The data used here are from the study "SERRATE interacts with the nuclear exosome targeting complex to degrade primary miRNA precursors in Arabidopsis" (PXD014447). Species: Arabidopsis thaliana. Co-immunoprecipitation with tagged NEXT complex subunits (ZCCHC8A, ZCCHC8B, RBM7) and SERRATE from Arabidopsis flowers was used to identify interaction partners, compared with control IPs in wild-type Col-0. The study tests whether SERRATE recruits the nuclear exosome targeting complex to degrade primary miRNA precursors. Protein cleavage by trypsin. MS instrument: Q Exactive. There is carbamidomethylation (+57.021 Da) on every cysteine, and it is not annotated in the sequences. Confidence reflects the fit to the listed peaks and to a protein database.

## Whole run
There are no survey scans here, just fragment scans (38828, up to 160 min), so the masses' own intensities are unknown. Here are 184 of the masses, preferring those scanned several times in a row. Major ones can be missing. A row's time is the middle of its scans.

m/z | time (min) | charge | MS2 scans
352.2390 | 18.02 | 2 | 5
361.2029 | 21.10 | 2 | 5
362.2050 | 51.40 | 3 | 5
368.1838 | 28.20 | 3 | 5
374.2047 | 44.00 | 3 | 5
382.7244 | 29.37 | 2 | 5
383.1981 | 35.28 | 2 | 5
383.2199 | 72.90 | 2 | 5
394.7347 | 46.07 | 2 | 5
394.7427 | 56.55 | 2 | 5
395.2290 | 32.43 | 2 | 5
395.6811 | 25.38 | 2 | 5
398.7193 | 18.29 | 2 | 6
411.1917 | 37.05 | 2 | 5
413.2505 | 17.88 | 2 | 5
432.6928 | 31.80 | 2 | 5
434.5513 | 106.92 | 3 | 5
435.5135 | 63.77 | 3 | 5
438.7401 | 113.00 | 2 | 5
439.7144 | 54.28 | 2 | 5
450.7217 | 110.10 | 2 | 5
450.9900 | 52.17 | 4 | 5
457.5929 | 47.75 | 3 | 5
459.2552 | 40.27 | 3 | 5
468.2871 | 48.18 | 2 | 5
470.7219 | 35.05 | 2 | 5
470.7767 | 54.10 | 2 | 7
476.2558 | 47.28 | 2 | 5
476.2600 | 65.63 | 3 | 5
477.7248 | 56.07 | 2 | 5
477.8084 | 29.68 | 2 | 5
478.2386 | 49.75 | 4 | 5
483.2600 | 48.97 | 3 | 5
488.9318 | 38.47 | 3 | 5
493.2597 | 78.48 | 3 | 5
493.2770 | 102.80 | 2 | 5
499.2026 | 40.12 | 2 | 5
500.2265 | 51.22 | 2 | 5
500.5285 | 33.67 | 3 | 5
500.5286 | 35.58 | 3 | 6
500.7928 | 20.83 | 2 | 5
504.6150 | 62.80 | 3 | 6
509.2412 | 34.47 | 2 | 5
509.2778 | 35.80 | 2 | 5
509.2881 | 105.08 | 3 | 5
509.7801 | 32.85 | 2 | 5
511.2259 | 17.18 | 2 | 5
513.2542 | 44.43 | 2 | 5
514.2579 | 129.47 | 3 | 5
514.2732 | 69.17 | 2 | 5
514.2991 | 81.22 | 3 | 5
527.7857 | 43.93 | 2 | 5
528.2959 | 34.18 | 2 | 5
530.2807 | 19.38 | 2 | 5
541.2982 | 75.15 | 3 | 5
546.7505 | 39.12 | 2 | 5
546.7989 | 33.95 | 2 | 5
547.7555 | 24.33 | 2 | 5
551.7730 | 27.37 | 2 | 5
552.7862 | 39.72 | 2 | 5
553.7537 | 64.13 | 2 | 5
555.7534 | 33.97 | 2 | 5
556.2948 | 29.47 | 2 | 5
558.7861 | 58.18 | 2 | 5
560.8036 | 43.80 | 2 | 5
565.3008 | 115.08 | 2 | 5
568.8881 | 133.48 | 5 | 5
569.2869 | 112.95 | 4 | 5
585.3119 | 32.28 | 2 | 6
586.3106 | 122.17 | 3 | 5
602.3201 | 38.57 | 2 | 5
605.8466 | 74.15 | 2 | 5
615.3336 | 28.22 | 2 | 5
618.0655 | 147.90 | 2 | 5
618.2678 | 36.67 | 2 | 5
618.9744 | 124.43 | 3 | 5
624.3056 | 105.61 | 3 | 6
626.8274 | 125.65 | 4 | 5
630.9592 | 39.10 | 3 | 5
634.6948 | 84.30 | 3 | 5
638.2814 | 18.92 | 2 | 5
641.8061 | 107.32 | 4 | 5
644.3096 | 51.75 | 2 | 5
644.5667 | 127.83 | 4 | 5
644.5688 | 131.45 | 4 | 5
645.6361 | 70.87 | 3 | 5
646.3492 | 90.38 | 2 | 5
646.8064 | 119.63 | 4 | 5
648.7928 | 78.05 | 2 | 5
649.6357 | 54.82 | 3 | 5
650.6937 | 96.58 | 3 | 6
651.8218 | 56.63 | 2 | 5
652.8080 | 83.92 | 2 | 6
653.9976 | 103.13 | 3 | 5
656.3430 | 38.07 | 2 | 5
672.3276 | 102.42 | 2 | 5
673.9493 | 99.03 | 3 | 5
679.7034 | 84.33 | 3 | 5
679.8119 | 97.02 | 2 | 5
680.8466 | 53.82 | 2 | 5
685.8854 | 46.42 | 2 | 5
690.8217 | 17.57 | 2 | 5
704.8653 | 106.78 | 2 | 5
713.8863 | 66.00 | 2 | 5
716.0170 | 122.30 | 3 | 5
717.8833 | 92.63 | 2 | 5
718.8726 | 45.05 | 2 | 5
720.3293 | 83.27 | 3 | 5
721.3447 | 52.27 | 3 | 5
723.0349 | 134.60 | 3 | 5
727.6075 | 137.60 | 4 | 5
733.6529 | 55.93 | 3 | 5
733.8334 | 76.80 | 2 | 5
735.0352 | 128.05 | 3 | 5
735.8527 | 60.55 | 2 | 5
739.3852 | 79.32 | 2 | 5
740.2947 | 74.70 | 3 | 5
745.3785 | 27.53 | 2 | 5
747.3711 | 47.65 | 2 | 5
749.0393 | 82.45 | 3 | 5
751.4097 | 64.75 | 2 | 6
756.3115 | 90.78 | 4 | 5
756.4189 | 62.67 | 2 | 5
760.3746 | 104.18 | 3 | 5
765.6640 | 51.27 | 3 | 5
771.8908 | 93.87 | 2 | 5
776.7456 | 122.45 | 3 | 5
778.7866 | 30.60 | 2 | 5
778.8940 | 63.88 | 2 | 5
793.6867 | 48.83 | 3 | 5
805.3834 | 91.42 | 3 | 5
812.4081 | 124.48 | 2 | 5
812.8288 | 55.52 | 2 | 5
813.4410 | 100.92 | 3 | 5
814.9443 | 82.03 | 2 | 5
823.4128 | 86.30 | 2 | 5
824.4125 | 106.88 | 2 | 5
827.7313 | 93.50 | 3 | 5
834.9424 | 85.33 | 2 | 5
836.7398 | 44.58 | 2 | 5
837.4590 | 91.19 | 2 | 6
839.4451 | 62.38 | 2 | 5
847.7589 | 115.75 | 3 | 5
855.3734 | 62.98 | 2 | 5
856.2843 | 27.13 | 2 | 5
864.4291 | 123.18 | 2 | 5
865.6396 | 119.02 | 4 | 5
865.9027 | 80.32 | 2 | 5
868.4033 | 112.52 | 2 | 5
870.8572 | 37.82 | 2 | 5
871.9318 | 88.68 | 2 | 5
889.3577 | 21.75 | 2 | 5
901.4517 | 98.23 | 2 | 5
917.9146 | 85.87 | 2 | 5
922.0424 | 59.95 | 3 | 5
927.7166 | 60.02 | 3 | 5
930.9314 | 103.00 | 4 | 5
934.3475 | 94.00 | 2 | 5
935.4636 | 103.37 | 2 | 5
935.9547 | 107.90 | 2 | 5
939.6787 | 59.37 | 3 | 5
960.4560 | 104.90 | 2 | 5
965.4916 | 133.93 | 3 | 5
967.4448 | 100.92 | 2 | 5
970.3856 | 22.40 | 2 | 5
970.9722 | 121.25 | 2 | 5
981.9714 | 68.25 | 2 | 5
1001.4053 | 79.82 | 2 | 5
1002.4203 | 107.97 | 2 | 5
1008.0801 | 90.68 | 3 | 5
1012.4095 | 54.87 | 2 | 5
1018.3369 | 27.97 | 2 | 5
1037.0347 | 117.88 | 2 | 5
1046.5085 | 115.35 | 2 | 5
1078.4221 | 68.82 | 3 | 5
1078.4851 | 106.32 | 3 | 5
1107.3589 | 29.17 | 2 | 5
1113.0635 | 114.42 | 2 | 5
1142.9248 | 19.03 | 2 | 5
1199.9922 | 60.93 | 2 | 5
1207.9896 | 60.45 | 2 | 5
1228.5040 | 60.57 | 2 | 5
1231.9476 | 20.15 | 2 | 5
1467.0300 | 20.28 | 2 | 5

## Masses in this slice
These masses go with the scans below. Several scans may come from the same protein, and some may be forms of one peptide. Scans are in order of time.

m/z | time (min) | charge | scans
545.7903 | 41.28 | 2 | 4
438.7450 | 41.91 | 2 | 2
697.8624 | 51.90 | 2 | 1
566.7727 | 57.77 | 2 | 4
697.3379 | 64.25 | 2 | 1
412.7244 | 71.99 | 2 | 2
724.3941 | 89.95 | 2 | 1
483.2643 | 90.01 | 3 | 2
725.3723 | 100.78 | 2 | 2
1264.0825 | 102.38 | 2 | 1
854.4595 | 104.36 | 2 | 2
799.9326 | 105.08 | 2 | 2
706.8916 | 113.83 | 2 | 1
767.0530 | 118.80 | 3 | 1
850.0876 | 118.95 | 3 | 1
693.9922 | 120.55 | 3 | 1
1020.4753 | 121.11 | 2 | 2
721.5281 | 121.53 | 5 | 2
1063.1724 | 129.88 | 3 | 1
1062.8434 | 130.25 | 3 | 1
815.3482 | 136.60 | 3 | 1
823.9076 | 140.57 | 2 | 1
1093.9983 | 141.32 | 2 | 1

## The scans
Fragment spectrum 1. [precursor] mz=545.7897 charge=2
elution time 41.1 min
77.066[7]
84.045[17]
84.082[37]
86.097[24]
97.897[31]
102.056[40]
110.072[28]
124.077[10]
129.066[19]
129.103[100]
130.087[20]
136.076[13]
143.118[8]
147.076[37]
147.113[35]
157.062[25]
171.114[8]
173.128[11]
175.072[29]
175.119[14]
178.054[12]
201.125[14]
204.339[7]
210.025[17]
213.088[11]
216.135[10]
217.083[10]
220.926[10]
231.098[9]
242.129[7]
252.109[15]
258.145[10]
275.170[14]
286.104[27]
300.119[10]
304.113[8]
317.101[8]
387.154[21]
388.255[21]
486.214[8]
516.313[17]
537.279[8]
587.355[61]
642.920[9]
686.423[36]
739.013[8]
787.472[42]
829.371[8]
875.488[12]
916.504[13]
Plausible peptides: {"SSETVAQLQK": 0.99}
From: Protein IQ-DOMAIN 29 (IQD29, A0A1P8B0B7)
Ions assigned:
77.066[7] (?)
84.045[17] (immonium E-H2O)
84.082[37] (immonium K-NH3)
86.097[24] (immonium L/I)
97.897[31] (?)
102.056[40] (immonium E)
110.072[28] (?)
124.077[10] (?)
129.066[19] (?)
129.103[100] (y1-H2O)
130.087[20] (y1-NH3)
136.076[13] (?)
143.118[8] (int VA-CO)
147.076[37] (a2)
147.113[35] (y1)
157.062[25] (b2-H2O)
171.114[8] (int VA)
173.128[11] (int TV-CO)
175.072[29] (b2)
175.119[14] (?)
178.054[12] (?)
201.125[14] (int TV)
204.339[7] (?)
210.025[17] (?)
213.088[11] (int ET-H2O)
216.135[10] (?)
217.083[10] (int SE)
220.926[10] (?)
231.098[9] (int ET)
242.129[7] (?)
252.109[15] (?)
258.145[10] (y2-NH3)
275.170[14] (y2)
286.104[27] (b3-H2O)
300.119[10] (?)
304.113[8] (b3)
317.101[8] (?)
387.154[21] (b4-H2O)
388.255[21] (y3)
486.214[8] (b5-H2O)
516.313[17] (y4)
537.279[8] (precursor-NH3 2+)
587.355[61] (y5)
642.920[9] (?)
686.423[36] (y6)
739.013[8] (?)
787.472[42] (y7)
829.371[8] (?)
875.488[12] (?)
916.504[13] (y8)

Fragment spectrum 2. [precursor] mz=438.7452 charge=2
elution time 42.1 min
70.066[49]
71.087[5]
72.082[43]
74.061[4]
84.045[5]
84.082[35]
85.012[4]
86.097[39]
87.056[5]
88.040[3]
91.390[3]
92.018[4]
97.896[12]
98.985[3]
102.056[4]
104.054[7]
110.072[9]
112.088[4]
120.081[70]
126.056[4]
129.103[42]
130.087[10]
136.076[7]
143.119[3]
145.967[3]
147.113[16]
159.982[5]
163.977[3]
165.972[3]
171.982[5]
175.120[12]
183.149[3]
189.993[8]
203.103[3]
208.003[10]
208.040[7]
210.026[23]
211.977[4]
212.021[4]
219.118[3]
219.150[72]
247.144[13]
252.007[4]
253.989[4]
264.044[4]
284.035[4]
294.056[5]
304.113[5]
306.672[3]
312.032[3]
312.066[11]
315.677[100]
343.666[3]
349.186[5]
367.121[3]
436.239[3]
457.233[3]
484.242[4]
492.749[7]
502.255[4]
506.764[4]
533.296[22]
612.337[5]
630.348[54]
Plausible peptides: {"FVPPTSTK": 0.95}
From: Cytochrome B5 isoform D (CYTB5-D, Q9ZWT2)
Ions assigned:
70.066[49] (immonium P)
71.087[5] (?)
72.082[43] (immonium V)
74.061[4] (immonium T)
84.045[5] (?)
84.082[35] (immonium K-NH3)
85.012[4] (?)
86.097[39] (?)
87.056[5] (?)
88.040[3] (?)
91.390[3] (?)
92.018[4] (?)
97.896[12] (?)
98.985[3] (?)
102.056[4] (?)
104.054[7] (?)
110.072[9] (?)
112.088[4] (?)
120.081[70] (immonium F)
126.056[4] (?)
129.103[42] (y1-H2O)
130.087[10] (y1-NH3)
136.076[7] (?)
143.119[3] (?)
145.967[3] (?)
147.113[16] (y1)
159.982[5] (?)
163.977[3] (?)
165.972[3] (?)
171.982[5] (?)
175.120[12] (?)
183.149[3] (?)
189.993[8] (?)
203.103[3] (?)
208.003[10] (?)
208.040[7] (?)
210.026[23] (?)
211.977[4] (?)
212.021[4] (?)
219.118[3] (?)
219.150[72] (a2)
247.144[13] (b2)
252.007[4] (?)
253.989[4] (?)
264.044[4] (?)
284.035[4] (?)
294.056[5] (?)
304.113[5] (?)
306.672[3] (y6-H2O 2+)
312.032[3] (?)
312.066[11] (?)
315.677[100] (y6 2+)
343.666[3] (?)
349.186[5] (?)
367.121[3] (?)
436.239[3] (y4)
457.233[3] (?)
484.242[4] (int PPTST)
492.749[7] (?)
502.255[4] (?)
506.764[4] (?)
533.296[22] (y5)
612.337[5] (y6-H2O)
630.348[54] (y6)

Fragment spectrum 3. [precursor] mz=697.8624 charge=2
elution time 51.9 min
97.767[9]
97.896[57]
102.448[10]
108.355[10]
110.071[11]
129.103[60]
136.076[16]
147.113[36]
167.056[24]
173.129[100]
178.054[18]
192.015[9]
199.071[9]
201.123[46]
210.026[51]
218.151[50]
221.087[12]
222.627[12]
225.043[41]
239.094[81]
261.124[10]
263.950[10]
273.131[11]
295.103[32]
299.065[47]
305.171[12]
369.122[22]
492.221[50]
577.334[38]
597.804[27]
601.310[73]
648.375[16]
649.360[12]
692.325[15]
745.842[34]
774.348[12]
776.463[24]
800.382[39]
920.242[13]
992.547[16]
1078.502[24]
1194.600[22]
Plausible peptides: {"SLSDSEKAPYVAK": 0.99}
From: High mobility group B protein 2 (HMGB2, O49596) (or a close relative)
Ions assigned:
97.767[9] (?)
97.896[57] (?)
102.448[10] (?)
108.355[10] (?)
110.071[11] (?)
129.103[60] (y1-H2O)
136.076[16] (immonium Y)
147.113[36] (y1)
167.056[24] (?)
173.129[100] (a2)
178.054[18] (?)
192.015[9] (?)
199.071[9] (?)
201.123[46] (b2)
210.026[51] (?)
218.151[50] (y2)
221.087[12] (?)
222.627[12] (?)
225.043[41] (?)
239.094[81] (?)
261.124[10] (?)
263.950[10] (?)
273.131[11] (?)
295.103[32] (?)
299.065[47] (?)
305.171[12] (?)
369.122[22] (?)
492.221[50] (?)
577.334[38] (y5)
597.804[27] (y11 2+)
601.310[73] (?)
648.375[16] (y6)
649.360[12] (?)
692.325[15] (?)
745.842[34] (?)
774.348[12] (?)
776.463[24] (y7)
800.382[39] (b8-H2O)
920.242[13] (?)
992.547[16] (y9)
1078.502[24] (b10)
1194.600[22] (y11)

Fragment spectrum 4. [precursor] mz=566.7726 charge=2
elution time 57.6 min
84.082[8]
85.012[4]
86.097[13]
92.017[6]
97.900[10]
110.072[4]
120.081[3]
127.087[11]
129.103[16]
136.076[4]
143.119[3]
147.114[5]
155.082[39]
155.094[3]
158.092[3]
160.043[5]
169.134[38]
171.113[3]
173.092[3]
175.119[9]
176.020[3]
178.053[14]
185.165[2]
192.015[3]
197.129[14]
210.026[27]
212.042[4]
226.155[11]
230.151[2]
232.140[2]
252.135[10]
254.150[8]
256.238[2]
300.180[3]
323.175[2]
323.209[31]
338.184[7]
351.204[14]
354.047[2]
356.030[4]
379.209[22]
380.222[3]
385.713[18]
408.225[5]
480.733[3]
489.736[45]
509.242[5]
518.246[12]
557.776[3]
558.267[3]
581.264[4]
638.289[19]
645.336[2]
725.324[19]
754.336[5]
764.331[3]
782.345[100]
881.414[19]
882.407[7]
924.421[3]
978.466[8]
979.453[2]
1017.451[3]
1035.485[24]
Plausible peptides: {"PGPVGSGSDFGR": 0.90}
From: Uncharacterized protein (AXX17_At3g31880, A0A178VBF3)
Ions assigned:
84.082[8] (?)
85.012[4] (?)
86.097[13] (?)
92.017[6] (?)
97.900[10] (?)
110.072[4] (?)
120.081[3] (immonium F)
127.087[11] (a2)
129.103[16] (?)
136.076[4] (?)
143.119[3] (?)
147.114[5] (?)
155.082[39] (b2)
155.094[3] (?)
158.092[3] (y1-NH3)
160.043[5] (?)
169.134[38] (int PV-CO)
171.113[3] (?)
173.092[3] (?)
175.119[9] (y1)
176.020[3] (?)
178.053[14] (?)
185.165[2] (?)
192.015[3] (?)
197.129[14] (int PV)
210.026[27] (?)
212.042[4] (?)
226.155[11] (?)
230.151[2] (?)
232.140[2] (y2)
252.135[10] (b3)
254.150[8] (int GPV)
256.238[2] (?)
300.180[3] (?)
323.175[2] (?)
323.209[31] (a4)
338.184[7] (?)
351.204[14] (b4)
354.047[2] (?)
356.030[4] (?)
379.209[22] (y3)
380.222[3] (?)
385.713[18] (?)
408.225[5] (b5)
480.733[3] (y10-H2O 2+)
489.736[45] (y10 2+)
509.242[5] (y11-H2O 2+)
518.246[12] (y11 2+)
557.776[3] (?)
558.267[3] (?)
581.264[4] (y5)
638.289[19] (y6)
645.336[2] (?)
725.324[19] (y7)
754.336[5] (b9)
764.331[3] (y8-H2O)
782.345[100] (y8)
881.414[19] (y9)
882.407[7] (?)
924.421[3] (?)
978.466[8] (y10)
979.453[2] (?)
1017.451[3] (?)
1035.485[24] (y11)

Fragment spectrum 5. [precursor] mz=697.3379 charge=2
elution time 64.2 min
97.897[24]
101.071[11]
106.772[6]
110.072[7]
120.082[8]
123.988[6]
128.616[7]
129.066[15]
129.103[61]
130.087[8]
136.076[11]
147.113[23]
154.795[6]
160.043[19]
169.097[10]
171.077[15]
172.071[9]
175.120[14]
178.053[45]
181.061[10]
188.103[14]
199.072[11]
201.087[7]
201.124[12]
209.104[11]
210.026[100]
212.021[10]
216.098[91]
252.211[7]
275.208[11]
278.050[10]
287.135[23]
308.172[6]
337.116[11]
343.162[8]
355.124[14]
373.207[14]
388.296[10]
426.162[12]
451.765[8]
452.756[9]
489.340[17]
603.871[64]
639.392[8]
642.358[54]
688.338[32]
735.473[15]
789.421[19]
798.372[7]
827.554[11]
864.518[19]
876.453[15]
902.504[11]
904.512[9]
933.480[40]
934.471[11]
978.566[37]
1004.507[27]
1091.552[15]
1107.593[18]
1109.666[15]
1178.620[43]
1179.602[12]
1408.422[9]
Plausible peptides: {"QSSSAGSFPSSPVR": 0.99}
From: Phosphatidylinositol-3-phosphatase myotubularin-1 (MTM1, F4J3T8)
Ions assigned:
97.897[24] (?)
101.071[11] (a1)
106.772[6] (?)
110.072[7] (?)
120.082[8] (immonium F)
123.988[6] (?)
128.616[7] (?)
129.066[15] (?)
129.103[61] (?)
130.087[8] (?)
136.076[11] (?)
147.113[23] (?)
154.795[6] (?)
160.043[19] (?)
169.097[10] (?)
171.077[15] (?)
172.071[9] (?)
175.120[14] (y1)
178.053[45] (?)
181.061[10] (?)
188.103[14] (a2)
199.072[11] (b2-NH3)
201.087[7] (?)
201.124[12] (?)
209.104[11] (?)
210.026[100] (?)
212.021[10] (?)
216.098[91] (b2)
252.211[7] (?)
275.208[11] (?)
278.050[10] (?)
287.135[23] (?)
308.172[6] (?)
337.116[11] (?)
343.162[8] (?)
355.124[14] (?)
373.207[14] (?)
388.296[10] (?)
426.162[12] (?)
451.765[8] (?)
452.756[9] (?)
489.340[17] (?)
603.871[64] (?)
639.392[8] (?)
642.358[54] (y6)
688.338[32] (precursor-H2O 2+)
735.473[15] (?)
789.421[19] (y7)
798.372[7] (?)
827.554[11] (?)
864.518[19] (?)
876.453[15] (y8)
902.504[11] (?)
904.512[9] (?)
933.480[40] (y9)
934.471[11] (?)
978.566[37] (?)
1004.507[27] (y10)
1091.552[15] (y11)
1107.593[18] (?)
1109.666[15] (?)
1178.620[43] (?)
1179.602[12] (?)
1408.422[9] (?)
Probably mixed in: TNAENEFVTIKK (2+, m/z 697.37): y1 147.113, y2 275.208, b3 287.135, y4 489.340, y6 735.473, y7 864.518, y8 978.566

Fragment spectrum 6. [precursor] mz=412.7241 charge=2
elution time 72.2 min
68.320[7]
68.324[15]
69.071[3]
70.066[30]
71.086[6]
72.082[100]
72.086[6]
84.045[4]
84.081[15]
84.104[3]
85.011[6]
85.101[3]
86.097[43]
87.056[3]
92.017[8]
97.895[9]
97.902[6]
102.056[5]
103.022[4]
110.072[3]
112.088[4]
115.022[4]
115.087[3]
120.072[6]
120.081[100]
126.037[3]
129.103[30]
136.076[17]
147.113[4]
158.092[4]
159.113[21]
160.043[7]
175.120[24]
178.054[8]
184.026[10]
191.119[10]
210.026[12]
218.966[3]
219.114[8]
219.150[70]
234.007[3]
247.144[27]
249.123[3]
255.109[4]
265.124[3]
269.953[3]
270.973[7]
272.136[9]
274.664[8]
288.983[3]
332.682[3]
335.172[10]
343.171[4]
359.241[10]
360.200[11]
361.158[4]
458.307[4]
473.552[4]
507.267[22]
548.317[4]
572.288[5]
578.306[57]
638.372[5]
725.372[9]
Plausible peptides: {"VFAFANR": 0.98}
From: Endoglucanase 8 (CEL1, Q9CAC1)
Ions assigned:
68.320[7] (?)
68.324[15] (?)
69.071[3] (?)
70.066[30] (?)
71.086[6] (?)
72.082[100] (immonium V)
72.086[6] (?)
84.045[4] (?)
84.081[15] (?)
84.104[3] (?)
85.011[6] (?)
85.101[3] (?)
86.097[43] (?)
87.056[3] (immonium N)
92.017[8] (?)
97.895[9] (?)
97.902[6] (?)
102.056[5] (?)
103.022[4] (?)
110.072[3] (?)
112.088[4] (immonium R-NH3)
115.022[4] (?)
115.087[3] (?)
120.072[6] (?)
120.081[100] (immonium F)
126.037[3] (?)
129.103[30] (?)
136.076[17] (?)
147.113[4] (?)
158.092[4] (y1-NH3)
159.113[21] (?)
160.043[7] (?)
175.120[24] (y1)
178.054[8] (?)
184.026[10] (?)
191.119[10] (int FA-CO)
210.026[12] (?)
218.966[3] (?)
219.114[8] (int FA)
219.150[70] (a2)
234.007[3] (?)
247.144[27] (b2)
249.123[3] (?)
255.109[4] (?)
265.124[3] (?)
269.953[3] (?)
270.973[7] (?)
272.136[9] (y2-NH3)
274.664[8] (?)
288.983[3] (?)
332.682[3] (?)
335.172[10] (?)
343.171[4] (y3-NH3)
359.241[10] (?)
360.200[11] (y3)
361.158[4] (?)
458.307[4] (?)
473.552[4] (?)
507.267[22] (y4)
548.317[4] (?)
572.288[5] (?)
578.306[57] (y5)
638.372[5] (?)
725.372[9] (y6)

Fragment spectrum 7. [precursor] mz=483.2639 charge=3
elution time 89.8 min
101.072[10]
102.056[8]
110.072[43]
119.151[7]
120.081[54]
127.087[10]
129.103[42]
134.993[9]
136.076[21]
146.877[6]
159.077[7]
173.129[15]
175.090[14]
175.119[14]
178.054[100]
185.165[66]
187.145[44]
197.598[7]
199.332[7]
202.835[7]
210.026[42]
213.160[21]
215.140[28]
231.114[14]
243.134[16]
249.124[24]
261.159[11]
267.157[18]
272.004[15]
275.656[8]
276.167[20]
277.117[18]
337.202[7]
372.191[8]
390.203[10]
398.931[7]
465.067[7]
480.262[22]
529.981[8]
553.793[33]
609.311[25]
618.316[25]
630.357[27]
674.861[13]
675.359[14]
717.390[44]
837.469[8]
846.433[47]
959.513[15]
Plausible peptides: {"VLEFLESPKETR": 0.99}
From: DEK domain-containing chromatin-associated protein 2 (DEK2, Q84JB7)
Ions assigned:
101.072[10] (?)
102.056[8] (immonium E)
110.072[43] (?)
119.151[7] (?)
120.081[54] (immonium F)
127.087[10] (?)
129.103[42] (?)
134.993[9] (?)
136.076[21] (?)
146.877[6] (?)
159.077[7] (?)
173.129[15] (?)
175.090[14] (?)
175.119[14] (y1)
178.054[100] (?)
185.165[66] (a2)
187.145[44] (?)
197.598[7] (?)
199.332[7] (?)
202.835[7] (?)
210.026[42] (?)
213.160[21] (b2)
215.140[28] (int LE-CO)
231.114[14] (?)
243.134[16] (int LE)
249.124[24] (int EF-CO)
261.159[11] (int FL)
267.157[18] (y4 2+)
272.004[15] (?)
275.656[8] (?)
276.167[20] (y2)
277.117[18] (int EF)
337.202[7] (?)
372.191[8] (int LEF-H2O)
390.203[10] (int LEF)
398.931[7] (?)
465.067[7] (?)
480.262[22] (y8 2+)
529.981[8] (?)
553.793[33] (y9 2+)
609.311[25] (y10-H2O 2+)
618.316[25] (y10 2+)
630.357[27] (y5)
674.861[13] (y11 2+)
675.359[14] (y11 2+ iso1)
717.390[44] (y6)
837.469[8] (?)
846.433[47] (y7)
959.513[15] (y8)

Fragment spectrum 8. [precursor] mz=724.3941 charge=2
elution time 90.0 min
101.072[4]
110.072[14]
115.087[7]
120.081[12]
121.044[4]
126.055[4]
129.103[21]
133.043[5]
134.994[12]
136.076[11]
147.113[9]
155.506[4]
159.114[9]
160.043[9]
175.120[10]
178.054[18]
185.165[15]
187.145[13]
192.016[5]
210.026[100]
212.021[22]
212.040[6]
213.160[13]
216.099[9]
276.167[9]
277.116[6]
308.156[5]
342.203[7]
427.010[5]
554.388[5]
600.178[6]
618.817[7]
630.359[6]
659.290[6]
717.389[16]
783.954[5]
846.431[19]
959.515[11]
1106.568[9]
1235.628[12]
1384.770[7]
Same neutral mass as scan 7, at another charge and at about the same time. Shared peaks include that scan's b2, y1, y2, y5, y6, y7 and y8.
Plausible peptides: {"VLEFLESPKETR": 0.99}
From: DEK domain-containing chromatin-associated protein 2 (DEK2, Q84JB7)
Ions assigned:
101.072[4] (?)
110.072[14] (?)
115.087[7] (?)
120.081[12] (immonium F)
121.044[4] (?)
126.055[4] (?)
129.103[21] (?)
133.043[5] (?)
134.994[12] (?)
136.076[11] (?)
147.113[9] (?)
155.506[4] (?)
159.114[9] (?)
160.043[9] (?)
175.120[10] (y1)
178.054[18] (?)
185.165[15] (a2)
187.145[13] (?)
192.016[5] (?)
210.026[100] (?)
212.021[22] (?)
212.040[6] (?)
213.160[13] (b2)
216.099[9] (?)
276.167[9] (y2)
277.116[6] (?)
308.156[5] (?)
342.203[7] (b3)
427.010[5] (?)
554.388[5] (?)
600.178[6] (?)
618.817[7] (?)
630.359[6] (y5)
659.290[6] (?)
717.389[16] (y6)
783.954[5] (?)
846.431[19] (y7)
959.515[11] (y8)
1106.568[9] (?)
1235.628[12] (y10)
1384.770[7] (?)

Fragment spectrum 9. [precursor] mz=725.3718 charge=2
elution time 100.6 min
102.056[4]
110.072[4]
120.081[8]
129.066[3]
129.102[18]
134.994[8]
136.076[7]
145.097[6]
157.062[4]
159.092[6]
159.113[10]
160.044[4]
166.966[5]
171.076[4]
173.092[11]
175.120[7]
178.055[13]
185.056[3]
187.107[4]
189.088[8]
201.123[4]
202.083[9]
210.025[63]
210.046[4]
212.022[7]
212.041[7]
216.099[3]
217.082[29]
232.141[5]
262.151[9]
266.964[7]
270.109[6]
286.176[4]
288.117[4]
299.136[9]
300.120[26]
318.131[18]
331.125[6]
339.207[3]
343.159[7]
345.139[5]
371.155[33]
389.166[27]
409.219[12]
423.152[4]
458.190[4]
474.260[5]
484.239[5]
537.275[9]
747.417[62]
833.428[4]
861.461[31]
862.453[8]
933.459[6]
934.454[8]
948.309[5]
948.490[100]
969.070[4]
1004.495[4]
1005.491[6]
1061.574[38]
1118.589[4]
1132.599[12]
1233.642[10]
Plausible peptides: {"TDTAISNPLQFSR": 0.99}
From: Cysteine proteinase inhibitor 2 (CYS2, Q8L5T9)
Ions assigned:
102.056[4] (?)
110.072[4] (?)
120.081[8] (immonium F)
129.066[3] (?)
129.102[18] (?)
134.994[8] (?)
136.076[7] (?)
145.097[6] (int TA-CO)
157.062[4] (?)
159.092[6] (?)
159.113[10] (?)
160.044[4] (?)
166.966[5] (?)
171.076[4] (?)
173.092[11] (int TA)
175.120[7] (y1)
178.055[13] (?)
185.056[3] (?)
187.107[4] (?)
189.088[8] (a2)
201.123[4] (int IS)
202.083[9] (int SN)
210.025[63] (?)
210.046[4] (?)
212.022[7] (?)
212.041[7] (?)
216.099[3] (?)
217.082[29] (b2)
232.141[5] (?)
262.151[9] (y2)
266.964[7] (?)
270.109[6] (int DTA-H2O)
286.176[4] (int TAI)
288.117[4] (int DTA)
299.136[9] (int SNP)
300.120[26] (b3-H2O)
318.131[18] (b3)
331.125[6] (?)
339.207[3] (?)
343.159[7] (?)
345.139[5] (?)
371.155[33] (b4-H2O)
389.166[27] (b4)
409.219[12] (y3)
423.152[4] (?)
458.190[4] (?)
474.260[5] (?)
484.239[5] (b5-H2O)
537.275[9] (y4)
747.417[62] (y6)
833.428[4] (?)
861.461[31] (y7)
862.453[8] (?)
933.459[6] (?)
934.454[8] (?)
948.309[5] (?)
948.490[100] (y8)
969.070[4] (?)
1004.495[4] (?)
1005.491[6] (?)
1061.574[38] (y9)
1118.589[4] (?)
1132.599[12] (y10)
1233.642[10] (y11)

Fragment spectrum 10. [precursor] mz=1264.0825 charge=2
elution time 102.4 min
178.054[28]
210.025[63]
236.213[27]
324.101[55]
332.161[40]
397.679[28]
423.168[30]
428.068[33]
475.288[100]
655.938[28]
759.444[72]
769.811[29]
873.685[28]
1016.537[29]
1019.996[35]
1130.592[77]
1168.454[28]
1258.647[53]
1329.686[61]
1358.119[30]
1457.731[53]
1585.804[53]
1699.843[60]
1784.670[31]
Plausible peptides: {"YCVEQFNQQAQNEQGNIGSIAK selected as M+1": 0.50, "YCVEQ[Deamidated]FNQQAQNEQGNIGSIAK": 0.40}
The extra dalton could be deamidation or an isotope peak.
From: Cysteine proteinase inhibitor 2 (CYS2, Q8L5T9)
Ions assigned (first sequence):
178.054[28] (?)
210.025[63] (?)
236.213[27] (?)
324.101[55] (b2)
332.161[40] (?)
397.679[28] (?)
423.168[30] (b3)
428.068[33] (?)
475.288[100] (y5)
655.938[28] (?)
759.444[72] (y8)
769.811[29] (?)
873.685[28] (?)
1016.537[29] (y10)
1019.996[35] (?)
1130.592[77] (y11)
1168.454[28] (?)
1258.647[53] (y12)
1329.686[61] (y13)
1358.119[30] (?)
1457.731[53] (y14)
1585.804[53] (y15)
1699.843[60] (y16)
1784.670[31] (?)

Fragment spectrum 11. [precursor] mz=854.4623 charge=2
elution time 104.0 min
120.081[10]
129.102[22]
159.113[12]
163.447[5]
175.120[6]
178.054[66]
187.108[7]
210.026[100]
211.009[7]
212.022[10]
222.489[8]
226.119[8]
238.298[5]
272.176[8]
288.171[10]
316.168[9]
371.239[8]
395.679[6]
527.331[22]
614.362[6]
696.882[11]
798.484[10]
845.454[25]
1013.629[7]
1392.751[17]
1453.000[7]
Plausible peptides: {"KASTATYFRVDPVPR": 0.60}
From: Uncharacterized mitochondrial protein AtMg01290 (AtMg01290, P92560), if the peptide is right
Ions assigned:
120.081[10] (immonium F)
129.102[22] (?)
159.113[12] (?)
163.447[5] (?)
175.120[6] (y1)
178.054[66] (?)
187.108[7] (?)
210.026[100] (?)
211.009[7] (?)
212.022[10] (?)
222.489[8] (?)
226.119[8] (?)
238.298[5] (?)
272.176[8] (y2)
288.171[10] (?)
316.168[9] (?)
371.239[8] (y3)
395.679[6] (?)
527.331[22] (?)
614.362[6] (?)
696.882[11] (?)
798.484[10] (?)
845.454[25] (precursor-H2O 2+)
1013.629[7] (?)
1392.751[17] (?)
1453.000[7] (?)

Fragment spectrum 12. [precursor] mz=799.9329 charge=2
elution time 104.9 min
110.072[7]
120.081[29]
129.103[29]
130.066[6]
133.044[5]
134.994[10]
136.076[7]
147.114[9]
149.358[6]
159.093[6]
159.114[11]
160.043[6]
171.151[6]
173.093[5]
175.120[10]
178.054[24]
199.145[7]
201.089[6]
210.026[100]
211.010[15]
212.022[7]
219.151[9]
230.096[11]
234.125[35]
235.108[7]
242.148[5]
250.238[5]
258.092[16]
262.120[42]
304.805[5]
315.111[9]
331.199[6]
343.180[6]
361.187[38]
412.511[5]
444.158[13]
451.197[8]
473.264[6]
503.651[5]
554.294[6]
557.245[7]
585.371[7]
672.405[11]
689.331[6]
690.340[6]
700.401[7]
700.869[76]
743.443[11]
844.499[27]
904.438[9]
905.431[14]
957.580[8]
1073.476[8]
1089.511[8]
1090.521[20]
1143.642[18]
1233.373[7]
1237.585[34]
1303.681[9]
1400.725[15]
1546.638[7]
Plausible peptides: {"VVPCGELTASPSLLR": 0.99}
From: Endoglucanase 8 (CEL1, Q9CAC1)
Ions assigned:
110.072[7] (?)
120.081[29] (?)
129.103[29] (?)
130.066[6] (?)
133.044[5] (immonium C(cam))
134.994[10] (?)
136.076[7] (?)
147.114[9] (?)
149.358[6] (?)
159.093[6] (?)
159.114[11] (?)
160.043[6] (?)
171.151[6] (a2)
173.093[5] (?)
175.120[10] (y1)
178.054[24] (?)
199.145[7] (b2)
201.089[6] (?)
210.026[100] (?)
211.010[15] (?)
212.022[7] (?)
219.151[9] (?)
230.096[11] (?)
234.125[35] (?)
235.108[7] (?)
242.148[5] (?)
250.238[5] (?)
258.092[16] (?)
262.120[42] (?)
304.805[5] (?)
315.111[9] (int PCG)
331.199[6] (?)
343.180[6] (?)
361.187[38] (?)
412.511[5] (?)
444.158[13] (int PCGE)
451.197[8] (?)
473.264[6] (?)
503.651[5] (?)
554.294[6] (?)
557.245[7] (int PCGEL)
585.371[7] (y5)
672.405[11] (y6)
689.331[6] (?)
690.340[6] (?)
700.401[7] (?)
700.869[76] (y13 2+)
743.443[11] (y7)
844.499[27] (y8)
904.438[9] (?)
905.431[14] (?)
957.580[8] (y9)
1073.476[8] (?)
1089.511[8] (?)
1090.521[20] (?)
1143.642[18] (y11)
1233.373[7] (?)
1237.585[34] (?)
1303.681[9] (y12)
1400.725[15] (y13)
1546.638[7] (?)

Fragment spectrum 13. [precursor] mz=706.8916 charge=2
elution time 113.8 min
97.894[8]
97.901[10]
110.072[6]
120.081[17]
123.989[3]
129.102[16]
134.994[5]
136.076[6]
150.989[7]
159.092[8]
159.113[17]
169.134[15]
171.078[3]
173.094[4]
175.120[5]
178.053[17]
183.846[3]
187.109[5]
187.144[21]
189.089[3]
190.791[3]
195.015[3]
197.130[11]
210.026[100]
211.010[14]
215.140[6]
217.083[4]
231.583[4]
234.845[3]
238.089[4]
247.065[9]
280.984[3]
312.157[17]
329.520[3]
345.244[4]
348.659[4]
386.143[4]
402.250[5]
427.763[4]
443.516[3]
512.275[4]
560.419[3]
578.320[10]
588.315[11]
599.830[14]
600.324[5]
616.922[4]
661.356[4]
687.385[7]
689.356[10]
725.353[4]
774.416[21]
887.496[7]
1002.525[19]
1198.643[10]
Plausible peptides: {"TLPVDLSVGELNR": 0.99}
From: Uncharacterized protein At5g49220 (At5g49220, Q8VZK6)
Ions assigned:
97.894[8] (?)
97.901[10] (?)
110.072[6] (?)
120.081[17] (?)
123.989[3] (?)
129.102[16] (?)
134.994[5] (?)
136.076[6] (?)
150.989[7] (?)
159.092[8] (?)
159.113[17] (?)
169.134[15] (?)
171.078[3] (?)
173.094[4] (?)
175.120[5] (y1)
178.053[17] (?)
183.846[3] (?)
187.109[5] (?)
187.144[21] (a2)
189.089[3] (?)
190.791[3] (?)
195.015[3] (?)
197.130[11] (b2-H2O)
210.026[100] (?)
211.010[14] (?)
215.140[6] (b2)
217.083[4] (?)
231.583[4] (?)
234.845[3] (?)
238.089[4] (?)
247.065[9] (?)
280.984[3] (?)
312.157[17] (int PVD)
329.520[3] (?)
345.244[4] (?)
348.659[4] (?)
386.143[4] (?)
402.250[5] (y3)
427.763[4] (?)
443.516[3] (?)
512.275[4] (int PVDLS)
560.419[3] (?)
578.320[10] (?)
588.315[11] (y5)
599.830[14] (y11 2+)
600.324[5] (?)
616.922[4] (?)
661.356[4] (?)
687.385[7] (y6)
689.356[10] (?)
725.353[4] (?)
774.416[21] (y7)
887.496[7] (y8)
1002.525[19] (y9)
1198.643[10] (y11)

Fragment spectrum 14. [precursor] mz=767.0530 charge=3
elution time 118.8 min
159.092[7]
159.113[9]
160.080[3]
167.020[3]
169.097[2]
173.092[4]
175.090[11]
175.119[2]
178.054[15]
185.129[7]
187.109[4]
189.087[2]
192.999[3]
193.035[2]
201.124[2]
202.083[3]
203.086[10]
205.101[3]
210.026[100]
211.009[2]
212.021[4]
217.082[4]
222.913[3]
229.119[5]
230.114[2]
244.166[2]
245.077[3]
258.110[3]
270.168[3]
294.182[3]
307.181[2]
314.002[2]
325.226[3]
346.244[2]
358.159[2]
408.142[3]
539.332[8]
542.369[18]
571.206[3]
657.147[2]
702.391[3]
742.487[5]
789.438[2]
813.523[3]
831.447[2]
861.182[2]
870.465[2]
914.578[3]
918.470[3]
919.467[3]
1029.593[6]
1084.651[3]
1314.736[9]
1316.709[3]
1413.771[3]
Plausible peptides: {"AMLDEYYVGDIDTATVPVKAK": 0.99}
From: Cytochrome B5 isoform D (CYTB5-D, Q9ZWT2)
Ions assigned:
159.092[7] (?)
159.113[9] (?)
160.080[3] (?)
167.020[3] (?)
169.097[2] (?)
173.092[4] (?)
175.090[11] (a2)
175.119[2] (?)
178.054[15] (?)
185.129[7] (?)
187.109[4] (?)
189.087[2] (?)
192.999[3] (?)
193.035[2] (?)
201.124[2] (y2-NH3)
202.083[3] (?)
203.086[10] (b2)
205.101[3] (?)
210.026[100] (?)
211.009[2] (?)
212.021[4] (?)
217.082[4] (?)
222.913[3] (?)
229.119[5] (?)
230.114[2] (?)
244.166[2] (?)
245.077[3] (?)
258.110[3] (?)
270.168[3] (?)
294.182[3] (?)
307.181[2] (?)
314.002[2] (?)
325.226[3] (int PVK)
346.244[2] (y3)
358.159[2] (?)
408.142[3] (int DEY)
539.332[8] (?)
542.369[18] (y5)
571.206[3] (int DEYY)
657.147[2] (?)
702.391[3] (?)
742.487[5] (y7)
789.438[2] (?)
813.523[3] (y8)
831.447[2] (?)
861.182[2] (?)
870.465[2] (y16 2+)
914.578[3] (y9)
918.470[3] (?)
919.467[3] (?)
1029.593[6] (y10)
1084.651[3] (?)
1314.736[9] (y13)
1316.709[3] (?)
1413.771[3] (y14)

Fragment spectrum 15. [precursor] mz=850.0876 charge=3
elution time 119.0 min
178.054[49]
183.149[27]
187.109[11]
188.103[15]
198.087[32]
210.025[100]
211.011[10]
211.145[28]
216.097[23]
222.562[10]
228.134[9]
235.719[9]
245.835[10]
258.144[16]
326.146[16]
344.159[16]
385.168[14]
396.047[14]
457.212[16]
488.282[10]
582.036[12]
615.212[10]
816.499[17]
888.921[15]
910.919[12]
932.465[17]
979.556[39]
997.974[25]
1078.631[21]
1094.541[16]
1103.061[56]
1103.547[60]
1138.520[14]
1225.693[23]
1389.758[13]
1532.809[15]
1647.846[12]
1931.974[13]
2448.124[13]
Plausible peptides: {"NTQPIMNTN[Deamidated]GSYFVYSKLNVQK selected as M+1": 0.80, "NTQPIMN[Deamidated]TNGSYFVYSKLNVQK selected as M+1": 0.05}
Ions assigned (first sequence):
178.054[49] (?)
183.149[27] (?)
187.109[11] (?)
188.103[15] (a2)
198.087[32] (b2-H2O)
210.025[100] (?)
211.011[10] (?)
211.145[28] (?)
216.097[23] (b2)
222.562[10] (?)
228.134[9] (?)
235.719[9] (?)
245.835[10] (?)
258.144[16] (y2-NH3)
326.146[16] (b3-H2O)
344.159[16] (b3)
385.168[14] (?)
396.047[14] (?)
457.212[16] (?)
488.282[10] (y4)
582.036[12] (?)
615.212[10] (?)
816.499[17] (y7)
888.921[15] (?)
910.919[12] (?)
932.465[17] (?)
979.556[39] (y8)
997.974[25] (?)
1078.631[21] (y9)
1094.541[16] (?)
1103.061[56] (?)
1103.547[60] (?)
1138.520[14] (?)
1225.693[23] (y10)
1389.758[13] (?)
1532.809[15] (y13)
1647.846[12] (y14)
1931.974[13] (?)
2448.124[13] (?)

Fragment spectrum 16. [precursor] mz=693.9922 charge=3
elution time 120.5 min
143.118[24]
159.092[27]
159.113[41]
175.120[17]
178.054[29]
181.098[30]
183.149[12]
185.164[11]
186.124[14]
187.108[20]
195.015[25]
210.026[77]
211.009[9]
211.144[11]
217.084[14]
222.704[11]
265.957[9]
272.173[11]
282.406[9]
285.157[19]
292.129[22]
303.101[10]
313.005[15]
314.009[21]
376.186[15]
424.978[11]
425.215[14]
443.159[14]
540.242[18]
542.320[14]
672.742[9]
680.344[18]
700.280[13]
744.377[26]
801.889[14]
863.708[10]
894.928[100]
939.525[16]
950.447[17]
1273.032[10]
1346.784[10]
Plausible peptides: {"YQWDQGYFQQEIYRR": 0.90}
From: Photosystem II CP47 reaction center protein (psbB, P56777)
Ions assigned:
143.118[24] (?)
159.092[27] (immonium W)
159.113[41] (?)
175.120[17] (y1)
178.054[29] (?)
181.098[30] (?)
183.149[12] (?)
185.164[11] (?)
186.124[14] (?)
187.108[20] (?)
195.015[25] (?)
210.026[77] (?)
211.009[9] (?)
211.144[11] (?)
217.084[14] (?)
222.704[11] (?)
265.957[9] (?)
272.173[11] (?)
282.406[9] (?)
285.157[19] (?)
292.129[22] (b2)
303.101[10] (?)
313.005[15] (?)
314.009[21] (?)
376.186[15] (?)
424.978[11] (?)
425.215[14] (?)
443.159[14] (?)
540.242[18] (?)
542.320[14] (?)
672.742[9] (?)
680.344[18] (y10 2+)
700.280[13] (?)
744.377[26] (y11 2+)
801.889[14] (y12 2+)
863.708[10] (?)
894.928[100] (y13 2+)
939.525[16] (?)
950.447[17] (y14-NH3 2+)
1273.032[10] (?)
1346.784[10] (?)

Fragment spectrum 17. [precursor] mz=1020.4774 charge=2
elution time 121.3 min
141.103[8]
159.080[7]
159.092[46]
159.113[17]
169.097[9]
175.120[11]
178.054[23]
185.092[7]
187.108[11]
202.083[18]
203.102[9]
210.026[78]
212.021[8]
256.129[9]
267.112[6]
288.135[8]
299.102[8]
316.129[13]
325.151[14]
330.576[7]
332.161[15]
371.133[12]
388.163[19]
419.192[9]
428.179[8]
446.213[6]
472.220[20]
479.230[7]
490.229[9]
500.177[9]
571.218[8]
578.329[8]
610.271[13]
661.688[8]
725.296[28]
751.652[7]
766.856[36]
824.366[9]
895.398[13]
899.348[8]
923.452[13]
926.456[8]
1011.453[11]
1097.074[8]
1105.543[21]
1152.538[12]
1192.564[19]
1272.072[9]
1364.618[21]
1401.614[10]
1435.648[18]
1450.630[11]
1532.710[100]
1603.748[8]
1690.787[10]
Plausible peptides: {"TTFSAPAGDSPLAVDMGSMGK": 0.99}
From: Beta-galactosidase 1 (BGAL1, Q9SCW1)
Ions assigned:
141.103[8] (int AP-CO)
159.080[7] (?)
159.092[46] (?)
159.113[17] (?)
169.097[9] (int AP)
175.120[11] (?)
178.054[23] (?)
185.092[7] (b2-H2O)
187.108[11] (y2-NH3)
202.083[18] (?)
203.102[9] (b2)
210.026[78] (?)
212.021[8] (?)
256.129[9] (int SAP)
267.112[6] (?)
288.135[8] (?)
299.102[8] (?)
316.129[13] (?)
325.151[14] (?)
330.576[7] (?)
332.161[15] (b3-H2O)
371.133[12] (?)
388.163[19] (?)
419.192[9] (b4-H2O)
428.179[8] (int PAGDS)
446.213[6] (?)
472.220[20] (?)
479.230[7] (y5)
490.229[9] (b5-H2O)
500.177[9] (?)
571.218[8] (?)
578.329[8] (?)
610.271[13] (y6)
661.688[8] (?)
725.296[28] (y7)
751.652[7] (?)
766.856[36] (y16 2+)
824.366[9] (y8)
895.398[13] (y9)
899.348[8] (?)
923.452[13] (?)
926.456[8] (?)
1011.453[11] (precursor-H2O 2+)
1097.074[8] (?)
1105.543[21] (y11)
1152.538[12] (?)
1192.564[19] (y12)
1272.072[9] (?)
1364.618[21] (y14)
1401.614[10] (?)
1435.648[18] (y15)
1450.630[11] (?)
1532.710[100] (y16)
1603.748[8] (y17)
1690.787[10] (y18)

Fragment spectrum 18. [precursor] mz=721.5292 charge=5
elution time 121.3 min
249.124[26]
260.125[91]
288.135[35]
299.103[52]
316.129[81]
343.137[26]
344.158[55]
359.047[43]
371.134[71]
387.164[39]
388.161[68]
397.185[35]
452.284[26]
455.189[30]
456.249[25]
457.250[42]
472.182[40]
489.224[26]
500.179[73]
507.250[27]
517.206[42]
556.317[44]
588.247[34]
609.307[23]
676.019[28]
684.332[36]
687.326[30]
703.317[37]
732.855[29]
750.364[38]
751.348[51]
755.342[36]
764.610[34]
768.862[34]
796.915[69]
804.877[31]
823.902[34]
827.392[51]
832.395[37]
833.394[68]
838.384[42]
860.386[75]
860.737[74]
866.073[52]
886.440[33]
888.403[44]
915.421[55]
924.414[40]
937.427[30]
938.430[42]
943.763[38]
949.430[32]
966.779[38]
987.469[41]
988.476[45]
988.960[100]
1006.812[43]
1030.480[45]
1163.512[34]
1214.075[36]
Plausible peptides: {"AEEGEEKLLEAPM[Oxidation]EFESGGEFGVVEAEKDWSR selected as M+3": 0.25, "AIDCPYPCDTTCHNLIFDFDQSAIEISASSR": 0.20}
The fragments do not clearly separate these candidates.
From: Rubisco accumulation factor 1.1, chloroplastic (RAF1.1, Q9LKR8), if the peptide is right
Ions assigned (first sequence):
249.124[26] (?)
260.125[91] (?)
288.135[35] (?)
299.103[52] (?)
316.129[81] (?)
343.137[26] (?)
344.158[55] (?)
359.047[43] (?)
371.134[71] (?)
387.164[39] (b7 2+)
388.161[68] (?)
397.185[35] (?)
452.284[26] (?)
455.189[30] (?)
456.249[25] (?)
457.250[42] (?)
472.182[40] (?)
489.224[26] (?)
500.179[73] (?)
507.250[27] (?)
517.206[42] (?)
556.317[44] (?)
588.247[34] (?)
609.307[23] (?)
676.019[28] (?)
684.332[36] (?)
687.326[30] (?)
703.317[37] (?)
732.855[29] (?)
750.364[38] (?)
751.348[51] (?)
755.342[36] (?)
764.610[34] (?)
768.862[34] (?)
796.915[69] (?)
804.877[31] (y14 2+)
823.902[34] (?)
827.392[51] (?)
832.395[37] (?)
833.394[68] (y15 2+)
838.384[42] (?)
860.386[75] (b15 2+)
860.737[74] (?)
866.073[52] (?)
886.440[33] (?)
888.403[44] (?)
915.421[55] (?)
924.414[40] (?)
937.427[30] (?)
938.430[42] (?)
943.763[38] (?)
949.430[32] (?)
966.779[38] (?)
987.469[41] (?)
988.476[45] (?)
988.960[100] (?)
1006.812[43] (?)
1030.480[45] (?)
1163.512[34] (b21 2+)
1214.075[36] (?)

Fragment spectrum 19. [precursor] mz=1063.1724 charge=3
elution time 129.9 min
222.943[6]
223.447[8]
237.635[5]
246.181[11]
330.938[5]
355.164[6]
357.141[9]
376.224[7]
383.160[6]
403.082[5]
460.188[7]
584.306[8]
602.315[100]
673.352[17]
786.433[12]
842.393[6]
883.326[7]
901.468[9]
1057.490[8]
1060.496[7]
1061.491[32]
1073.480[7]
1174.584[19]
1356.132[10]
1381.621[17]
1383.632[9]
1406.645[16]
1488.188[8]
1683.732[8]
Plausible peptides: {"LVYTNDQGETVKGVCSN[Deamidated]FLCDLAPGSDVK": 0.55, "LVYTN[Deamidated]DQGETVKGVCSNFLCDLAPGSDVK": 0.25}
The fragments leave the site open.
From: Ferredoxin--NADP reductase, leaf isozyme 2, chloroplastic (LFNR2, Q8W493), if the peptide is right
Ions assigned (first sequence):
222.943[6] (?)
223.447[8] (?)
237.635[5] (?)
246.181[11] (y2)
330.938[5] (?)
355.164[6] (?)
357.141[9] (int PGSD)
376.224[7] (b3)
383.160[6] (?)
403.082[5] (?)
460.188[7] (int CDLA)
584.306[8] (y6-H2O)
602.315[100] (y6)
673.352[17] (y7)
786.433[12] (y8)
842.393[6] (?)
883.326[7] (?)
901.468[9] (y9)
1057.490[8] (precursor-NH3 3+)
1060.496[7] (?)
1061.491[32] (y10)
1073.480[7] (?)
1174.584[19] (y11)
1356.132[10] (y25 2+)
1381.621[17] (?)
1383.632[9] (?)
1406.645[16] (y26 2+)
1488.188[8] (y27 2+)
1683.732[8] (y15)

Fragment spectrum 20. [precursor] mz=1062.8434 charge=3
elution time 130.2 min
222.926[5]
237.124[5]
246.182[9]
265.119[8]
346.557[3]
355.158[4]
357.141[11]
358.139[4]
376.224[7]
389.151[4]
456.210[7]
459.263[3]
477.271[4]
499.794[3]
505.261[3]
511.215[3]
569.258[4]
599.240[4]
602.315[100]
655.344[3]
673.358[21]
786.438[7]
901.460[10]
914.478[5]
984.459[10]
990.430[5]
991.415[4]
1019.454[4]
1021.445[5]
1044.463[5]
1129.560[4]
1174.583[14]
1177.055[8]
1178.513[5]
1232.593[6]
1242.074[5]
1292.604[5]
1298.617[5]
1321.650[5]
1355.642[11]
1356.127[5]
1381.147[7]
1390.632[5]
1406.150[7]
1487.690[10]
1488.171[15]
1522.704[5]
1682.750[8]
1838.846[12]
Plausible peptides: {"LVYTNDQGETVKGVCSNFLCDLAPGSDVK": 0.99}
From: Ferredoxin--NADP reductase, leaf isozyme 2, chloroplastic (LFNR2, Q8W493)
Ions assigned:
222.926[5] (?)
237.124[5] (int YT-CO)
246.182[9] (y2)
265.119[8] (int YT)
346.557[3] (?)
355.158[4] (?)
357.141[11] (int PGSD)
358.139[4] (int NDQ)
376.224[7] (b3)
389.151[4] (int LCD)
456.210[7] (int PGSDV)
459.263[3] (b4-H2O)
477.271[4] (b4)
499.794[3] (?)
505.261[3] (y5)
511.215[3] (?)
569.258[4] (?)
599.240[4] (?)
602.315[100] (y6)
655.344[3] (y7-H2O)
673.358[21] (y7)
786.438[7] (y8)
901.460[10] (y9)
914.478[5] (?)
984.459[10] (?)
990.430[5] (?)
991.415[4] (?)
1019.454[4] (?)
1021.445[5] (?)
1044.463[5] (y10-NH3)
1129.560[4] (?)
1174.583[14] (y11)
1177.055[8] (y22 2+)
1178.513[5] (?)
1232.593[6] (y23-NH3 2+)
1242.074[5] (?)
1292.604[5] (?)
1298.617[5] (y24 2+)
1321.650[5] (y12)
1355.642[11] (y25 2+)
1356.127[5] (?)
1381.147[7] (?)
1390.632[5] (?)
1406.150[7] (y26 2+)
1487.690[10] (y27 2+)
1488.171[15] (?)
1522.704[5] (y14)
1682.750[8] (y15)
1838.846[12] (y17)

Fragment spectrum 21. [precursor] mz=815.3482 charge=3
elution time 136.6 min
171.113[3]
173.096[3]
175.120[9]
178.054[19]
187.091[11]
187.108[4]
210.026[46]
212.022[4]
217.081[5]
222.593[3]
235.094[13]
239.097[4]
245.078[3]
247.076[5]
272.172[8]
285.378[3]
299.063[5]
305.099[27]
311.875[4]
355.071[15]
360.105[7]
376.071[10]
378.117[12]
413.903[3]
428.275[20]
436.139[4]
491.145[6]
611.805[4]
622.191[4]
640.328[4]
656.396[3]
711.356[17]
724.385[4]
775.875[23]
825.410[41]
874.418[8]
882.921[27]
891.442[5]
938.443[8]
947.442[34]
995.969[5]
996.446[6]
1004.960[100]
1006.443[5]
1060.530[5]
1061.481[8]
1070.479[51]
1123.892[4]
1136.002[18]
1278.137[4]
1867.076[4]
Plausible peptides: {"[Acetyl]-MMMDEDVEQASLMSFNDRPR": 0.99}
From: Pyrophosphate-energized membrane proton pump 2 (AVPL1, Q56ZN6)
Ions assigned:
171.113[3] (?)
173.096[3] (?)
175.120[9] (y1)
178.054[19] (?)
187.091[11] (?)
187.108[4] (?)
210.026[46] (?)
212.022[4] (?)
217.081[5] (int DE-CO)
222.593[3] (?)
235.094[13] (?)
239.097[4] (?)
245.078[3] (int DE)
247.076[5] (int MD)
272.172[8] (y2)
285.378[3] (?)
299.063[5] (?)
305.099[27] (b2)
311.875[4] (?)
355.071[15] (?)
360.105[7] (int DED)
376.071[10] (?)
378.117[12] (int MMD)
413.903[3] (?)
428.275[20] (y3)
436.139[4] (b3)
491.145[6] (int MDED)
611.805[4] (y10 2+)
622.191[4] (?)
640.328[4] (y5-NH3)
656.396[3] (?)
711.356[17] (y12 2+)
724.385[4] (?)
775.875[23] (y13 2+)
825.410[41] (y14 2+)
874.418[8] (y7-NH3)
882.921[27] (y15 2+)
891.442[5] (y7)
938.443[8] (y16-H2O 2+)
947.442[34] (y16 2+)
995.969[5] (?)
996.446[6] (y17-NH3 2+)
1004.960[100] (y17 2+)
1006.443[5] (?)
1060.530[5] (?)
1061.481[8] (y18-H2O 2+)
1070.479[51] (y18 2+)
1123.892[4] (?)
1136.002[18] (y19 2+)
1278.137[4] (?)
1867.076[4] (?)

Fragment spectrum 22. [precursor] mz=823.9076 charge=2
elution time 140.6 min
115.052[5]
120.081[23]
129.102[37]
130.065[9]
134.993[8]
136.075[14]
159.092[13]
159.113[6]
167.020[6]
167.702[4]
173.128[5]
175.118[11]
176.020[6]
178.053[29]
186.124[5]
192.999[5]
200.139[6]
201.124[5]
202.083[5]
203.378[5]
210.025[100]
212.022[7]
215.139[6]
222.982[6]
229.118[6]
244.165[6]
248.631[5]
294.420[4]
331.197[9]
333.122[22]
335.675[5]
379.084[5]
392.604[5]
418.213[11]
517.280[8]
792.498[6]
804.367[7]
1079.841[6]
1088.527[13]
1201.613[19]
Plausible peptides: {"MSNIIDDVLEWSPK": 0.90}
From: Translocation protein SEC62 (At3g20920, A0A654F964)
Ions assigned:
115.052[5] (?)
120.081[23] (?)
129.102[37] (y1-H2O)
130.065[9] (?)
134.993[8] (?)
136.075[14] (?)
159.092[13] (immonium W)
159.113[6] (?)
167.020[6] (?)
167.702[4] (?)
173.128[5] (?)
175.118[11] (?)
176.020[6] (?)
178.053[29] (?)
186.124[5] (?)
192.999[5] (?)
200.139[6] (?)
201.124[5] (?)
202.083[5] (?)
203.378[5] (?)
210.025[100] (?)
212.022[7] (?)
215.139[6] (?)
222.982[6] (?)
229.118[6] (?)
244.165[6] (y2)
248.631[5] (?)
294.420[4] (?)
331.197[9] (y3)
333.122[22] (b3)
335.675[5] (?)
379.084[5] (?)
392.604[5] (?)
418.213[11] (?)
517.280[8] (y4)
792.498[6] (?)
804.367[7] (?)
1079.841[6] (?)
1088.527[13] (y9)
1201.613[19] (y10)

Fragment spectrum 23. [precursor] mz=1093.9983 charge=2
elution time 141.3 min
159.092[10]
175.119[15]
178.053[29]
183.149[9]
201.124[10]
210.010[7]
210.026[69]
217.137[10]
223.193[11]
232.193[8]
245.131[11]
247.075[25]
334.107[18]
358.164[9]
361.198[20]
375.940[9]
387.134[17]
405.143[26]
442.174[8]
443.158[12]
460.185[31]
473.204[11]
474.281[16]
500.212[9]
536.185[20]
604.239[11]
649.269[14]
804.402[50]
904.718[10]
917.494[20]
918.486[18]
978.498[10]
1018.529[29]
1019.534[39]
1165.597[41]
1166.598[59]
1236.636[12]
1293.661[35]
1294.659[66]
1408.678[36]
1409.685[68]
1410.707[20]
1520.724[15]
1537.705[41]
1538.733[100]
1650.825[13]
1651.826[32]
Plausible peptides: {"ASMDMIEDGAFTLSNELWR selected as M+1": 0.99}
From: Phosphatidylinositol-3-phosphatase myotubularin-1 (MTM1, F4J3T8)
Ions assigned:
159.092[10] (immonium W)
175.119[15] (y1)
178.053[29] (?)
183.149[9] (?)
201.124[10] (?)
210.010[7] (?)
210.026[69] (?)
217.137[10] (?)
223.193[11] (?)
232.193[8] (?)
245.131[11] (?)
247.075[25] (?)
334.107[18] (int SMD)
358.164[9] (int IED)
361.198[20] (y2)
375.940[9] (?)
387.134[17] (b4-H2O)
405.143[26] (b4)
442.174[8] (?)
443.158[12] (?)
460.185[31] (?)
473.204[11] (?)
474.281[16] (y3)
500.212[9] (?)
536.185[20] (b5)
604.239[11] (?)
649.269[14] (b6)
804.402[50] (y6)
904.718[10] (?)
917.494[20] (y7)
918.486[18] (?)
978.498[10] (?)
1018.529[29] (y8)
1019.534[39] (y8 iso1)
1165.597[41] (y9)
1166.598[59] (y9 iso1)
1236.636[12] (y10)
1293.661[35] (y11)
1294.659[66] (y11 iso1)
1408.678[36] (y12)
1409.685[68] (y12 iso1)
1410.707[20] (?)
1520.724[15] (?)
1537.705[41] (?)
1538.733[100] (?)
1650.825[13] (y14)
1651.826[32] (y14 iso1)

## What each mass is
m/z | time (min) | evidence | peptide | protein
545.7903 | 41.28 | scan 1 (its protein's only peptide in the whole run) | SSETVAQLQK | IQD29 (rests on one peptide)
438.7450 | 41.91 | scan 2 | FVPPTSTK | CYTB5-D
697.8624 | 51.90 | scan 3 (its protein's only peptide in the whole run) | SLSDSEKAPYVAK | HMGB2 (or a close relative) (rests on one peptide)
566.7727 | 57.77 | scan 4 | PGPVGSGSDFGR | Uncharacterized protein (A0A178VBF3)
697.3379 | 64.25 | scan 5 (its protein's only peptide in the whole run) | QSSSAGSFPSSPVR | MTM1 (rests on one peptide)
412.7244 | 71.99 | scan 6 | VFAFANR | CEL1
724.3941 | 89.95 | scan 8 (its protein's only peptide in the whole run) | VLEFLESPKETR | DEK2 (rests on one peptide)
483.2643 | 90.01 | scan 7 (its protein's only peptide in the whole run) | VLEFLESPKETR | DEK2 (rests on one peptide)
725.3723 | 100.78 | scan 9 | TDTAISNPLQFSR | CYS2
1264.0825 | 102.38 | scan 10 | YCVEQFNQQAQNEQGNIGSIAK selected as M+1 (uncertain) | CYS2
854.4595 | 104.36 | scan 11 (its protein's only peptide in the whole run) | KASTATYFRVDPVPR (uncertain) | AtMg01290, if the peptide is right (rests on one peptide)
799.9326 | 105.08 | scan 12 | VVPCGELTASPSLLR | CEL1
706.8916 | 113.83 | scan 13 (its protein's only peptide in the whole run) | TLPVDLSVGELNR | Uncharacterized protein At5g49220 (Q8VZK6) (rests on one peptide)
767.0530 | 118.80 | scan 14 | AMLDEYYVGDIDTATVPVKAK | CYTB5-D
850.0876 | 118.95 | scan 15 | NTQPIMNTN[Deamidated]GSYFVYSKLNVQK selected as M+1 (uncertain) | -
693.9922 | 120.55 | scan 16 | YQWDQGYFQQEIYRR | psbB
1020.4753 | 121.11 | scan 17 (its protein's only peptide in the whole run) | TTFSAPAGDSPLAVDMGSMGK | BGAL1 (rests on one peptide)
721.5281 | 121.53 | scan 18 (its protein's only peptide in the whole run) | AEEGEEKLLEAPM[Oxidation]EFESGGEFGVVEAEKDWSR selected as M+3 (only a guess) | RAF1.1, if the peptide is right (rests on one peptide)
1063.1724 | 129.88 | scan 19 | LVYTNDQGETVKGVCSN[Deamidated]FLCDLAPGSDVK (uncertain) | LFNR2, if the peptide is right
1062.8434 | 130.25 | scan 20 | LVYTNDQGETVKGVCSNFLCDLAPGSDVK | LFNR2
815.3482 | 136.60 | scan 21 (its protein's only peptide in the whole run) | [Acetyl]-MMMDEDVEQASLMSFNDRPR | AVPL1 (rests on one peptide)
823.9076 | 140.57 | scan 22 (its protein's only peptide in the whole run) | MSNIIDDVLEWSPK | Translocation protein SEC62 (A0A654F964) (rests on one peptide)
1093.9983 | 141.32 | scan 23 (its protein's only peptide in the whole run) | ASMDMIEDGAFTLSNELWR selected as M+1 | MTM1 (rests on one peptide)

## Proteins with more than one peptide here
- Scans 2 and 14: 2 peptides of Cytochrome B5 isoform D (CYTB5-D, Q9ZWT2). These scans cover residues 70-98 of its 140 residues.
- Scans 5 and 23: 2 peptides of Phosphatidylinositol-3-phosphatase myotubularin-1 (MTM1, F4J3T8). These scans cover residues 205-223 and 506-519 of its 840 residues.
- Scans 6 and 12: 2 peptides of Endoglucanase 8 (CEL1, Q9CAC1). These scans cover residues 206-212 and 362-376 of its 492 residues.
- Scans 9 and 10: 2 peptides of Cysteine proteinase inhibitor 2 (CYS2, Q8L5T9). These scans cover residues 57-91 of its 147 residues.